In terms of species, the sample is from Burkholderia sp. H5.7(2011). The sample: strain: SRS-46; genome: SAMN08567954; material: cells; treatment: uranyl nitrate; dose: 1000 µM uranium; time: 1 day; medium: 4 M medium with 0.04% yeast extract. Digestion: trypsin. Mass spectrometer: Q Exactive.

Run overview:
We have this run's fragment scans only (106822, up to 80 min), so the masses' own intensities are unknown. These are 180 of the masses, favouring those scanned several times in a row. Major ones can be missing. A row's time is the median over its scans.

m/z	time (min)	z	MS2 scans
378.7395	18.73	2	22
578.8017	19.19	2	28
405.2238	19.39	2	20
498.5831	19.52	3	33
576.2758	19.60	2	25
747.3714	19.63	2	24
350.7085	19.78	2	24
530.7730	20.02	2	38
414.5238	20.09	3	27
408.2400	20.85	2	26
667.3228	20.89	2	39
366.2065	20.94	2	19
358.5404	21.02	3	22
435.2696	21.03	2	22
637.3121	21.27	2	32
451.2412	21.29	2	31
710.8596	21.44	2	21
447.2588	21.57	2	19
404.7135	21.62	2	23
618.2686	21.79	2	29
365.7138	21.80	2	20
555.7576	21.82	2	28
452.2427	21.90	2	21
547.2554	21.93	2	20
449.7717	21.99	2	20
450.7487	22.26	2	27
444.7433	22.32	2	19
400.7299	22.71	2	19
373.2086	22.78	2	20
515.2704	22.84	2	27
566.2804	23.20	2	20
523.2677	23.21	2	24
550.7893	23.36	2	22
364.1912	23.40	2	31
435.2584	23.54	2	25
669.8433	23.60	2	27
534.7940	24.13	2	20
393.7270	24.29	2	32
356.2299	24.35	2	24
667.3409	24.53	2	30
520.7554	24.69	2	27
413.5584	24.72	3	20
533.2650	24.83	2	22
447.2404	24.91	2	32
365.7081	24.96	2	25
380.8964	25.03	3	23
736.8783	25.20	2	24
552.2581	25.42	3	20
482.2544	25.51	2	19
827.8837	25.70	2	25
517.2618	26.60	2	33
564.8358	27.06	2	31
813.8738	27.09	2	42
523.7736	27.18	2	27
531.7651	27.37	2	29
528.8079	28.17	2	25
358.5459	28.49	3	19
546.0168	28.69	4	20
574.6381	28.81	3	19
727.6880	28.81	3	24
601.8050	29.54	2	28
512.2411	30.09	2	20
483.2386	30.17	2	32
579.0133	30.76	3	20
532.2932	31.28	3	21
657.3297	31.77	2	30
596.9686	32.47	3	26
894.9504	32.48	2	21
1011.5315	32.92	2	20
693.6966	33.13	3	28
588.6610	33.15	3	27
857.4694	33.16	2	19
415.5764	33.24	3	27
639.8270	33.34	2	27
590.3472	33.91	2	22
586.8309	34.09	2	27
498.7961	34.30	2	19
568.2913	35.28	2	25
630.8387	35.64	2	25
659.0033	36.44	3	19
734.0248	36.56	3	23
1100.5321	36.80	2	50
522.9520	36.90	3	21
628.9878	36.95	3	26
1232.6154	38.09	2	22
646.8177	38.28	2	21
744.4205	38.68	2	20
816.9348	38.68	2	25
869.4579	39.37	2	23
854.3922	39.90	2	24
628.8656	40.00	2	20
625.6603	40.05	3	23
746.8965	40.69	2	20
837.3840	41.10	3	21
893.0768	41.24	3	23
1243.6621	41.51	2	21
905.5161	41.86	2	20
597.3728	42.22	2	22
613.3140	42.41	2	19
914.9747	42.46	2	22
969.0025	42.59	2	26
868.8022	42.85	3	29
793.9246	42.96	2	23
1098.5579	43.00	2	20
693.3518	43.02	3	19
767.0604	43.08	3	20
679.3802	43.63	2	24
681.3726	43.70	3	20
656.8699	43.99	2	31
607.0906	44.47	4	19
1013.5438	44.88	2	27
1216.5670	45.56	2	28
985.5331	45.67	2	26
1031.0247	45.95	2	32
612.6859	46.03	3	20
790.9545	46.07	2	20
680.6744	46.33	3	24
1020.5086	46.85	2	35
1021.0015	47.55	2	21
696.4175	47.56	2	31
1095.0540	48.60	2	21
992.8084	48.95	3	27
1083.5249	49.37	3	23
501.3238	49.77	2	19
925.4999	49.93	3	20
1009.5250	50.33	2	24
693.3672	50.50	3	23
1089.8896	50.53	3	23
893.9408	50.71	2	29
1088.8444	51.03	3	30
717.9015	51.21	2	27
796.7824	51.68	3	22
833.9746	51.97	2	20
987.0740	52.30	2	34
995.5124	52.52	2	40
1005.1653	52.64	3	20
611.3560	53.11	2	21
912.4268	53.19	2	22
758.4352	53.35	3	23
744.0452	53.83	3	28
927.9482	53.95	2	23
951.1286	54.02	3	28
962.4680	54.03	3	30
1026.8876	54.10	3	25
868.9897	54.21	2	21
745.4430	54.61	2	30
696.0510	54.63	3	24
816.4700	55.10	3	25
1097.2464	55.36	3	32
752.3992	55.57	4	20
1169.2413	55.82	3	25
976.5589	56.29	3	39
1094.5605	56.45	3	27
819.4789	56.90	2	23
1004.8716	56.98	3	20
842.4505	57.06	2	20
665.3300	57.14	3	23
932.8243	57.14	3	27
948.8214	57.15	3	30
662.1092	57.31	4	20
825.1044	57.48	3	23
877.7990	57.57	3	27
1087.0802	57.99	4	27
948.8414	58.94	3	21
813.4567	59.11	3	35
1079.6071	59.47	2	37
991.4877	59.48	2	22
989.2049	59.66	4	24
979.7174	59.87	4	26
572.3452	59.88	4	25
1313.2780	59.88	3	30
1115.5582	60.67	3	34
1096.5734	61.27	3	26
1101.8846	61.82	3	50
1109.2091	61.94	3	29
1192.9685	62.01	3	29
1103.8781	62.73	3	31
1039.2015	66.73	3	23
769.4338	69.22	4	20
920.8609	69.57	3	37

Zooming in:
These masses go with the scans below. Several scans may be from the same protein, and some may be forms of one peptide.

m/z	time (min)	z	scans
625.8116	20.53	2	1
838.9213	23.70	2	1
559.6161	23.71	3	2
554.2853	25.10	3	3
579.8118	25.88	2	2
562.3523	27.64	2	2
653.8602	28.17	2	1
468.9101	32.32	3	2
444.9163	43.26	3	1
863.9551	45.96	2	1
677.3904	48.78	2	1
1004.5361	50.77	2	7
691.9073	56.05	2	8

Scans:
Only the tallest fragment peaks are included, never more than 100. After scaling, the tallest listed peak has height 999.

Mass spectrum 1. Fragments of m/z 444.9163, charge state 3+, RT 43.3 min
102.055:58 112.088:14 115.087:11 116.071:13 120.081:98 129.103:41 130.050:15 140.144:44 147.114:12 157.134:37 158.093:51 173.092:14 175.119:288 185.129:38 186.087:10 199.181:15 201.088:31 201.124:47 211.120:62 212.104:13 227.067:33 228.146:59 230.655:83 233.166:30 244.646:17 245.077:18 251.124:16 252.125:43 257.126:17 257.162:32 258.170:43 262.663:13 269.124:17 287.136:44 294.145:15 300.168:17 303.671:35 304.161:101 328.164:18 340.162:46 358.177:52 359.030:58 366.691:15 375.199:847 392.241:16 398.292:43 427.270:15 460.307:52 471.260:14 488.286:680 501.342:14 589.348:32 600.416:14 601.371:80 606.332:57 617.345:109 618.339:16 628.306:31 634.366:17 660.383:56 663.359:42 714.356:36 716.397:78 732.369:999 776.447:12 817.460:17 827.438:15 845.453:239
Proposed sequence: no confident match

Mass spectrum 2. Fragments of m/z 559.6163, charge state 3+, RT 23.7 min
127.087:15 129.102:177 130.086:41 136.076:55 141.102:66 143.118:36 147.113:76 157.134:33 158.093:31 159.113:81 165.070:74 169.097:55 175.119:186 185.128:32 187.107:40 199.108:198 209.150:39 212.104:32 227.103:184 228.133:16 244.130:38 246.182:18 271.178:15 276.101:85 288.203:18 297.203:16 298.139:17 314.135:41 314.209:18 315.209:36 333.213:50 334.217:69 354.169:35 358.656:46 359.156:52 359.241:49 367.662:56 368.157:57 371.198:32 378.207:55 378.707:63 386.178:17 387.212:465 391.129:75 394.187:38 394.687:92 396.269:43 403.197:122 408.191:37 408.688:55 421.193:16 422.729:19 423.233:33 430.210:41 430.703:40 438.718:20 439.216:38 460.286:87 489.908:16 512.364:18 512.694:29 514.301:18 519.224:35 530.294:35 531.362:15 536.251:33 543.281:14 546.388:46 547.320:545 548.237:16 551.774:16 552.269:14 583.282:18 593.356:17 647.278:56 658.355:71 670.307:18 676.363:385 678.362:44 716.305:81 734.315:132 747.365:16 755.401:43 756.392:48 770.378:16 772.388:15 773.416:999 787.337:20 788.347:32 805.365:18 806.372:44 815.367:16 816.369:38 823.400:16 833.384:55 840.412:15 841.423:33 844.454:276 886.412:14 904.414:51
Proposed sequence: M[+15.9949]QDKQSVAPESTALR
Conf.: confident
From: S-adenosyl-L-methionine-dependent methyltransferase (BGV66_32995, A0ABD6PTY5, Burkholderia ubonensis)
Assigned peaks: internal-AP-CO 141.102, internal-AL-CO 157.134, y1-NH3 158.093, internal-SV-CO 159.113, internal-AP 169.097, y1 175.119, internal-AL 185.128, internal-SV 187.107, internal-PE-CO 199.108, b2-CH4SO 212.104, internal-PE 227.103, internal-DK 244.130, y2-NH3 271.178, b2 276.101, y2 288.203, internal-APE 298.139, internal-PES 314.135, b6-H2O^2 358.656, y3 359.241, b6^2 367.662, y7-H2O^2 378.207, y7^2 387.212, b3 391.129, b7-H2O^2 408.191, y8^2 422.729, y4 460.286, b4 519.224, y5-NH3 530.294, y5 547.320, b5-CH4SO 583.282, b5 647.278, y6-H2O 658.355, y6 676.363, b6-H2O 716.305, b6 734.315, y7-H2O 755.401, y7-NH3 756.392, y7 773.416, b7-H2O 815.367, b7 833.384, y8 844.454, b8-H2O 886.412, b8 904.414

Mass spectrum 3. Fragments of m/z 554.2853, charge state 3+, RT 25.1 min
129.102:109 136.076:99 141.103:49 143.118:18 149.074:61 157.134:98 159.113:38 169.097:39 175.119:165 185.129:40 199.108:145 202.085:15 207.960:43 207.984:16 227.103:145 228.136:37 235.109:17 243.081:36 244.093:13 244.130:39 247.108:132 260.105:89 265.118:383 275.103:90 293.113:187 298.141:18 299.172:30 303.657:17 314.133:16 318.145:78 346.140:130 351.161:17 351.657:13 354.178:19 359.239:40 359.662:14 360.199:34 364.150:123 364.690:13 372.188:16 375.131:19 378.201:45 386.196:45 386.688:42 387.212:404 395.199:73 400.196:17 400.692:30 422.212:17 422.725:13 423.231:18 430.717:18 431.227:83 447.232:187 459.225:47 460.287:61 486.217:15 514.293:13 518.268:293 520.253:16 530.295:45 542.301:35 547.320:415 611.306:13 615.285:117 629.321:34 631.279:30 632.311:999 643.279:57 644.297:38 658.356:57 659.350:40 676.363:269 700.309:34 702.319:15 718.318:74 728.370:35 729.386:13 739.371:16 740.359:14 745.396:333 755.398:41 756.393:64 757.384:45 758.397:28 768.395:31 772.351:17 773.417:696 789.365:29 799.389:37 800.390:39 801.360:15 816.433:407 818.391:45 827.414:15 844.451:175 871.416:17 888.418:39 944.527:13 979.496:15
Against scan 2, the neutral mass is about 15.99 Da lighter. Shared peaks include that scan's y3, y4, y5, y6, y7, y7^2, y8 and y8^2. Shifted by that mass, divided by the ion's charge: scan 2's b2 to 260.105, b3 to 375.131, b5 to 631.279, b6 to 718.318, b6^2 to 359.662.
Proposed sequence: MQDKQSVAPESTALR
Conf.: confident
From: S-adenosyl-L-methionine-dependent methyltransferase (BGV66_32995, A0ABD6PTY5, Burkholderia ubonensis)
Assigned peaks: y1 175.119, b2-NH3 243.081, b2 260.105, internal-APE 298.141, internal-PES 314.133, y3 359.239, b6^2 359.662, internal-QDK 372.188, b3 375.131, y7-H2O^2 378.201, y7^2 387.212, b7-H2O^2 400.196, y8^2 422.725, y4 460.287, internal-PESTA 486.217, y5-NH3 530.295, y5 547.320, b5 631.279, b12-NH3^2 643.279, y6-H2O 658.356, y6 676.363, b6-H2O 700.309, b6 718.318, y7-H2O 755.398, y7-NH3 756.393, y7 773.417, y8-NH3 827.414, y8 844.451, b8 888.418
Likely co-fragmented peptide: EYAINASNAR (2+), giving b2 293.113, y3 360.199, b3 364.150, y4 447.232, y5 518.268, y6 632.311, y7 745.396, y8 816.433, y9 979.496

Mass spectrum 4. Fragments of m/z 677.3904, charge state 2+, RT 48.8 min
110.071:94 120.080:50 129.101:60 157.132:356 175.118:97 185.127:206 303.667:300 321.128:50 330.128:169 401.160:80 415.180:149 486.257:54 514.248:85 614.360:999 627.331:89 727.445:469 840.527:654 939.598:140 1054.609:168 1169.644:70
Proposed sequence: ALDDVLLPIAASR
Conf.: confident
From: Type VI secretion system membrane subunit TssM (WI38_32105, A0A102KV39, Burkholderia ubonensis)
Assigned peaks: a2 157.132, y1 175.118, b2 185.127, internal-DDV 330.128, b4 415.180, b5 514.248, y6 614.360, b6 627.331, y7 727.445, y8 840.527, y9 939.598, y10 1054.609, y11 1169.644

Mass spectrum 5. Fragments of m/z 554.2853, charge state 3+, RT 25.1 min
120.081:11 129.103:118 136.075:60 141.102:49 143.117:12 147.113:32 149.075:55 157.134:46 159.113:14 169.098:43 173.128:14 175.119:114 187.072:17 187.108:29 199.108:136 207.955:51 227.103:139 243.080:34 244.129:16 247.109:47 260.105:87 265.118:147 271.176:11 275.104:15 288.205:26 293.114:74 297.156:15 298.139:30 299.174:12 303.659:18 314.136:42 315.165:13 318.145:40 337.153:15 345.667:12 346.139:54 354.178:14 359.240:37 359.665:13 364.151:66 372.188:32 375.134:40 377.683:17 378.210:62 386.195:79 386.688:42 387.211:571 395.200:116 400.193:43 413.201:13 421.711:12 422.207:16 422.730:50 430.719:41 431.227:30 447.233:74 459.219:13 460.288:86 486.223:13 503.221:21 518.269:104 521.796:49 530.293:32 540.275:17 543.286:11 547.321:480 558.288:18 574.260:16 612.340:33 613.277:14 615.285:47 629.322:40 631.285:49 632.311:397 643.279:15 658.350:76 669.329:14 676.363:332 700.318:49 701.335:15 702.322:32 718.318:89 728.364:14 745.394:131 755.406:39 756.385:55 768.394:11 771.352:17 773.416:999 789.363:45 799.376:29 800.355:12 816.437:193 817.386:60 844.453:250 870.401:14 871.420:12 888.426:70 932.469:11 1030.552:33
The same precursor as scan 3 and at about the same time. Recurring here: that scan's y3, y4, y5, y6, y7, y7^2, y8 and y8^2.
Proposed sequence: MQDKQSVAPESTALR
Conf.: confident
From: S-adenosyl-L-methionine-dependent methyltransferase (BGV66_32995, A0ABD6PTY5, Burkholderia ubonensis)
Assigned peaks: internal-AP-CO 141.102, internal-SV-CO 159.113, internal-AP 169.098, y1 175.119, internal-SV 187.108, internal-PE-CO 199.108, internal-PE 227.103, b2-NH3 243.080, internal-DK 244.129, b2 260.105, y2-NH3 271.176, y2 288.205, internal-QSV-H2O 297.156, internal-APE 298.139, internal-PES 314.136, internal-QSV 315.165, y3 359.240, b6^2 359.665, internal-QDK 372.188, b3 375.134, y7-H2O^2 378.210, y7^2 387.211, b7-H2O^2 400.193, y8^2 422.730, internal-DKQS 459.219, y4 460.288, internal-PESTA 486.223, y5-NH3 530.293, y5 547.321, b5-H2O 613.277, b5 631.285, y6-H2O 658.350, y6 676.363, b6 718.318, y7-H2O 755.406, y7-NH3 756.385, y7 773.416, b7-H2O 799.376, b7-NH3 800.355, b7 817.386, y8 844.453, b8 888.426, y10 1030.552
Likely co-fragmented peptide: EYAINASNAR (2+), giving b2 293.114, b3 364.151, y4 447.233, y5 518.269, y6 632.311, y7 745.394, y8 816.437

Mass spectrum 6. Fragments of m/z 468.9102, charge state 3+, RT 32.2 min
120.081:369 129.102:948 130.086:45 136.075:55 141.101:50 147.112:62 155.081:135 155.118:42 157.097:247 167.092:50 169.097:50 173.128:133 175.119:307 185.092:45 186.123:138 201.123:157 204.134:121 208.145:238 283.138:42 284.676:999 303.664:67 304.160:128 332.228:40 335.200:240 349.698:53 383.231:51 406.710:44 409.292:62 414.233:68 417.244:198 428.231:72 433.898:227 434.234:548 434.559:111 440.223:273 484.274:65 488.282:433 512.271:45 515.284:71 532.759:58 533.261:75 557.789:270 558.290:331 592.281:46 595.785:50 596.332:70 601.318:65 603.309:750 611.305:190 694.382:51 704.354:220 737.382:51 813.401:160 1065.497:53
Proposed sequence: no reliable match

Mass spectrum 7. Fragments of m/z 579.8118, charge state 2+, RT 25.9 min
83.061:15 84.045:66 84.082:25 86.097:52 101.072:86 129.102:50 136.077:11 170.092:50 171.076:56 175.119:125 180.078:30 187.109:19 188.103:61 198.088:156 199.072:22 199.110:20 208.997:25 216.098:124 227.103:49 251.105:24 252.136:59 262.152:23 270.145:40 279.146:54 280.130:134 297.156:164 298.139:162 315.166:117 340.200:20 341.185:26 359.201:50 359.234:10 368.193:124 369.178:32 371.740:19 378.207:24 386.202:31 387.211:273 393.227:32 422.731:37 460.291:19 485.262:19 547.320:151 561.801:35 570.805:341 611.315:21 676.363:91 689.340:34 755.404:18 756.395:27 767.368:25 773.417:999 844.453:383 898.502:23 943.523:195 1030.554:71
Against scan 3, this peptide measures about 502.23 Da lighter. Recurring here: that scan's y1, y4, y5, y6, y7, y7^2, y8 and y8^2. Moved by the same mass: that scan's b6 to 216.098 (b2 here), b8 to 386.202 (b4 here).
Proposed sequence: QSVAPESTALR
Conf.: confident
From: S-adenosyl-L-methionine-dependent methyltransferase (BGV66_32995, A0ABD6PTY5, Burkholderia ubonensis)
Assigned peaks: imm E-H2O 84.045, imm L/I 86.097, a1 101.072, y1 175.119, internal-SV 187.109, a2 188.103, b2-H2O 198.088, b2-NH3 199.072, internal-PE-CO 199.110, b2 216.098, internal-PE 227.103, b3-H2O 297.156, b3-NH3 298.139, b3 315.166, b4-H2O 368.193, b4-NH3 369.178, y7-H2O^2 378.207, b4 386.202, y7^2 387.211, y8^2 422.731, y4 460.291, y5 547.320, precursor-H2O^2 570.805, y6 676.363, y7-H2O 755.404, y7-NH3 756.395, y7 773.417, y8 844.453, y9 943.523, y10 1030.554

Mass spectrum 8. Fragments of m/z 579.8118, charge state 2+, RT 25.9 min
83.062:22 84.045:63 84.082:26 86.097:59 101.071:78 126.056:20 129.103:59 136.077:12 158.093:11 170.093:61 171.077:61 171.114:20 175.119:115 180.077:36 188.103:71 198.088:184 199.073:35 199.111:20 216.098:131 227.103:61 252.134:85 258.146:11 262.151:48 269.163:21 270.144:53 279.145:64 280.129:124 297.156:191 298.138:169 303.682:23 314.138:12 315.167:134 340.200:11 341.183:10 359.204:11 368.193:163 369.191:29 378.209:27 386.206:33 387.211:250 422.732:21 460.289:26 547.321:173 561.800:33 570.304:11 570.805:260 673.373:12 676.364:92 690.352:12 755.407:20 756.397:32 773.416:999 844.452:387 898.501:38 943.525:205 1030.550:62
The same precursor as scan 7 and at about the same time. Recurring here: that scan's y5, y6, y7, y7^2, y8, y8^2, y9 and y10.
Proposed sequence: QSVAPESTALR
Conf.: confident
From: S-adenosyl-L-methionine-dependent methyltransferase (BGV66_32995, A0ABD6PTY5, Burkholderia ubonensis)
Assigned peaks: imm E-H2O 84.045, imm L/I 86.097, a1 101.071, y1-NH3 158.093, internal-VA 171.114, y1 175.119, a2 188.103, b2-H2O 198.088, b2-NH3 199.073, b2 216.098, internal-PE 227.103, internal-SVA 258.146, b3-H2O 297.156, b3-NH3 298.138, b3 315.167, b4-H2O 368.193, y7-H2O^2 378.209, b4 386.206, y7^2 387.211, y8^2 422.732, y4 460.289, y5 547.321, precursor-H2O^2 570.805, y6 676.364, y7-H2O 755.407, y7-NH3 756.397, y7 773.416, y8 844.452, y9 943.525, y10 1030.550

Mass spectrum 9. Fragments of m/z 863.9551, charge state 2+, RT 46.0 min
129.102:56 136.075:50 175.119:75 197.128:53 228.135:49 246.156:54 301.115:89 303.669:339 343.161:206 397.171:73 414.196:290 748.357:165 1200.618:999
Proposed sequence: LNDALPELLASQTDAR
Conf.: probable
From: Type VI secretion system membrane subunit TssM (WI38_32105, A0A102KV39, Burkholderia ubonensis)
Assigned peaks: y1 175.119, b2 228.135, y2 246.156, internal-NDA 301.115, b3 343.161, b4-NH3 397.171, b4 414.196, y7 748.357, y11 1200.618

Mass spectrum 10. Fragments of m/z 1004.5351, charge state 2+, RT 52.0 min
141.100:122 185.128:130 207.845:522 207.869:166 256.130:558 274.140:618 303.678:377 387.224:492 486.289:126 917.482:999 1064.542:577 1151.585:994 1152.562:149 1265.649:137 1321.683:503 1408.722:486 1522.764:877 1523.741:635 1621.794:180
Proposed sequence: TTALVNSGLSFPLAEQFGR
Conf.: probable
From: Type VI secretion system membrane subunit TssM (WI38_32105, A0A102KV39, Burkholderia ubonensis)
Assigned peaks: internal-AL 185.128, b3-H2O 256.130, b3 274.140, b4 387.224, b5 486.289, y8 917.482, y9 1064.542, y10 1151.585, y12 1321.683, y13 1408.722, y14 1522.764

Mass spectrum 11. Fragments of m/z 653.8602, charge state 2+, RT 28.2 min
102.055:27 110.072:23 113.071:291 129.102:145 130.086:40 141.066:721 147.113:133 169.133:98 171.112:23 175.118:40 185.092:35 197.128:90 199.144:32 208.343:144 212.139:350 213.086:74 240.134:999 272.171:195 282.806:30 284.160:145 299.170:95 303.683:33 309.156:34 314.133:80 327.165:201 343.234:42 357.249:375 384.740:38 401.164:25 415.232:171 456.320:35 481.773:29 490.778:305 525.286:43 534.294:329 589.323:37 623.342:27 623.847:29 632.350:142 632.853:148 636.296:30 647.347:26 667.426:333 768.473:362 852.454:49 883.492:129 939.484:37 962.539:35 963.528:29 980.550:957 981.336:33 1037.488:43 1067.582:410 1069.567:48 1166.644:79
Proposed sequence: [+43.0058]-PVSPDTPARPVK
Conf.: probable
From: DUF427 domain-containing protein (JAO13_04035, A0A8I1APX3, Burkholderia cepacia)
Assigned peaks: a1 113.071, y1-H2O 129.102, y1-NH3 130.086, b1 141.066, y1 147.113, internal-PV-CO 169.133, internal-SP 185.092, internal-PV 197.128, a2 212.139, internal-PD 213.086, b2 240.134, internal-VSP 284.160, a3 299.170, b3-H2O 309.156, internal-PDT 314.133, b3 327.165, y3 343.234, y7^2 384.740, internal-SPDT 401.164, y9-H2O^2 481.773, y9^2 490.778, y10-H2O^2 525.286, y10^2 534.294, y6 667.426, y7 768.473, y8 883.492, y9-H2O 962.539, y9-NH3 963.528, y9 980.550, y10 1067.582, y11 1166.644

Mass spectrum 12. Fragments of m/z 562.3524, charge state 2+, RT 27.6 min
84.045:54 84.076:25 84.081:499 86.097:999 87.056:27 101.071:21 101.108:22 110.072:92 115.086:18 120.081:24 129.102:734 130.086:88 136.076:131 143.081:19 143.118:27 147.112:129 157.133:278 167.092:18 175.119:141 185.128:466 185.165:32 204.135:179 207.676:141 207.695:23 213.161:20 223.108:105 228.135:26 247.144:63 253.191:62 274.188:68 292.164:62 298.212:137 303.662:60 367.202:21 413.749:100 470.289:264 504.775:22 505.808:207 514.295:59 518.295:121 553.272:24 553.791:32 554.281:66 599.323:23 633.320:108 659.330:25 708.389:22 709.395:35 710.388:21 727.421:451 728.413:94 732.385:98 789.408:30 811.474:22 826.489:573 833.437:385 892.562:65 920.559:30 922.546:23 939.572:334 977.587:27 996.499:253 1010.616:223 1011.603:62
Proposed sequence: IAIVGRPNVGK
Conf.: possible
Not ruled out: IALVGRPNVGK (possible)
Mass alone cannot separate the I and L versions.
From: GTPase Der (engA, A0AA88Z3B6, Burkholderia cepacia)
Assigned peaks under the best match: imm K-NH3 84.081, imm L/I 86.097, imm N 87.056, imm K 101.108, y1-H2O 129.102, y1-NH3 130.086, y1 147.112, a2 157.133, b2 185.128, internal-IV-CO 185.165, y2 204.135, internal-IV 213.161, b3 298.212, y8^2 413.749, y9^2 470.289, y10^2 505.808, y5 514.295, y7-NH3 710.388, y7 727.421, y8 826.489, b9 920.559, y9-NH3 922.546, y9 939.572, b10 977.587, y10 1010.616

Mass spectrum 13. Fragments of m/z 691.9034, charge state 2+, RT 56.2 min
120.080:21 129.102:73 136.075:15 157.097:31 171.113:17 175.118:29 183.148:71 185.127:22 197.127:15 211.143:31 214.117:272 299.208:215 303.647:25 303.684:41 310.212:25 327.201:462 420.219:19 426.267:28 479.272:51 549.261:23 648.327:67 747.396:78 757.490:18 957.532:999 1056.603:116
Proposed sequence: VGGLVDIDGIVAVR
Conf.: probable
From: Virulence protein E (CO711_02425, A0ABM6NQ66, Burkholderia cepacia)
Assigned peaks: a2 129.102, b2 157.097, internal-GL 171.113, y1 175.118, b3 214.117, a4 299.208, b4 327.201, b5 426.267, y9^2 479.272, y9 957.532, y10 1056.603

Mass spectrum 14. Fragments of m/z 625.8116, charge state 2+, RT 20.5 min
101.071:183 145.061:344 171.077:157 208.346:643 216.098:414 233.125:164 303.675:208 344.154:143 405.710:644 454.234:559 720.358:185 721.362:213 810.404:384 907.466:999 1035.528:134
Proposed sequence: SGAQPPPSDAPAR
Conf.: probable
From: a variant or close relative of Type VI secretion system membrane subunit TssM (WI38_32105, A0A102KV39, Burkholderia ubonensis)
Assigned peaks: imm Q 101.071, b2 145.061, b3 216.098, b4 344.154, y8^2 405.710, y9^2 454.234, y8 810.404, y9 907.466, y10 1035.528

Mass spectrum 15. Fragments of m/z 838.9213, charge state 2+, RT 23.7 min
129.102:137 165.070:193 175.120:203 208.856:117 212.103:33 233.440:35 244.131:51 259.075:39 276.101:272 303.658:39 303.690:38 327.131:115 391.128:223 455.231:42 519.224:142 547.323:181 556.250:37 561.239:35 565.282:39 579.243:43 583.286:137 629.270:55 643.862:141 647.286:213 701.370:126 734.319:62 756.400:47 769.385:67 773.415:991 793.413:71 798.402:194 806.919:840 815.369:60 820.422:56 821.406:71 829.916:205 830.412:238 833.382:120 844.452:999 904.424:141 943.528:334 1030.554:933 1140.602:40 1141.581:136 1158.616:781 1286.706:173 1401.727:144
Same neutral mass as scan 2, in a different charge state and at about the same time. Recurring here: scan 2's b5, b6, b7, b8, y1, y5, y7 and y8.
Proposed sequence: M[+15.9949]QDKQSVAPESTALR
Conf.: confident
From: S-adenosyl-L-methionine-dependent methyltransferase (BGV66_32995, A0ABD6PTY5, Burkholderia ubonensis)
Assigned peaks: y1 175.120, b2-CH4SO 212.103, internal-DK 244.131, b2-NH3 259.075, b2 276.101, b3-CH4SO 327.131, b3 391.128, b4 519.224, y5 547.323, b5-CH4SO 583.286, b5-H2O 629.270, y12^2 643.862, b5 647.286, y13^2 701.370, b6 734.319, y7-NH3 756.400, b7-CH4SO 769.385, y7 773.415, precursor-CH4SO^2 806.919, b7-H2O 815.369, precursor-H2O^2 829.916, precursor-NH3^2 830.412, b7 833.382, y8 844.452, b8 904.424, y9 943.528, y10 1030.554, y11-H2O 1140.602, y11-NH3 1141.581, y11 1158.616, y12 1286.706, y13 1401.727

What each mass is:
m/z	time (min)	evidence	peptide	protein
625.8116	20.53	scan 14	SGAQPPPSDAPAR	a variant or close relative of Type VI secretion system membrane subunit TssM (A0A102KV39)
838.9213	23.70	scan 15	M[+15.9949]QDKQSVAPESTALR	S-adenosyl-L-methionine-dependent methyltransferase (A0ABD6PTY5)
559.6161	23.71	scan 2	M[+15.9949]QDKQSVAPESTALR	S-adenosyl-L-methionine-dependent methyltransferase (A0ABD6PTY5)
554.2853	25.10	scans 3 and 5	MQDKQSVAPESTALR	S-adenosyl-L-methionine-dependent methyltransferase (A0ABD6PTY5)
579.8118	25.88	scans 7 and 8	QSVAPESTALR	S-adenosyl-L-methionine-dependent methyltransferase (A0ABD6PTY5)
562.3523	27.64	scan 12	IAIVGRPNVGK (I or L uncertain)	engA
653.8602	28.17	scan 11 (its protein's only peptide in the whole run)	[+43.0058]-PVSPDTPARPVK	DUF427 domain-containing protein (A0A8I1APX3) (rests on one peptide)
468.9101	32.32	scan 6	unknown	-
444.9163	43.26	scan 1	unknown	-
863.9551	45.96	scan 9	LNDALPELLASQTDAR	Type VI secretion system membrane subunit TssM (A0A102KV39)
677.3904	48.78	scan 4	ALDDVLLPIAASR	Type VI secretion system membrane subunit TssM (A0A102KV39)
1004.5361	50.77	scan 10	TTALVNSGLSFPLAEQFGR	Type VI secretion system membrane subunit TssM (A0A102KV39)
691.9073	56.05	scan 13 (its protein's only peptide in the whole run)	VGGLVDIDGIVAVR	Virulence protein E (A0ABM6NQ66) (rests on one peptide)

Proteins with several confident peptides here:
- Scans 2, 3, 5, 7, 8 and 15: 2 peptides of S-adenosyl-L-methionine-dependent methyltransferase (BGV66_32995, A0ABD6PTY5, Burkholderia ubonensis). These scans cover residues 1-15 of its 285 residues.
- Scans 4, 9, 10 and 14: 4 peptides of Type VI secretion system membrane subunit TssM (WI38_32105, A0A102KV39, Burkholderia ubonensis) or of its close relatives.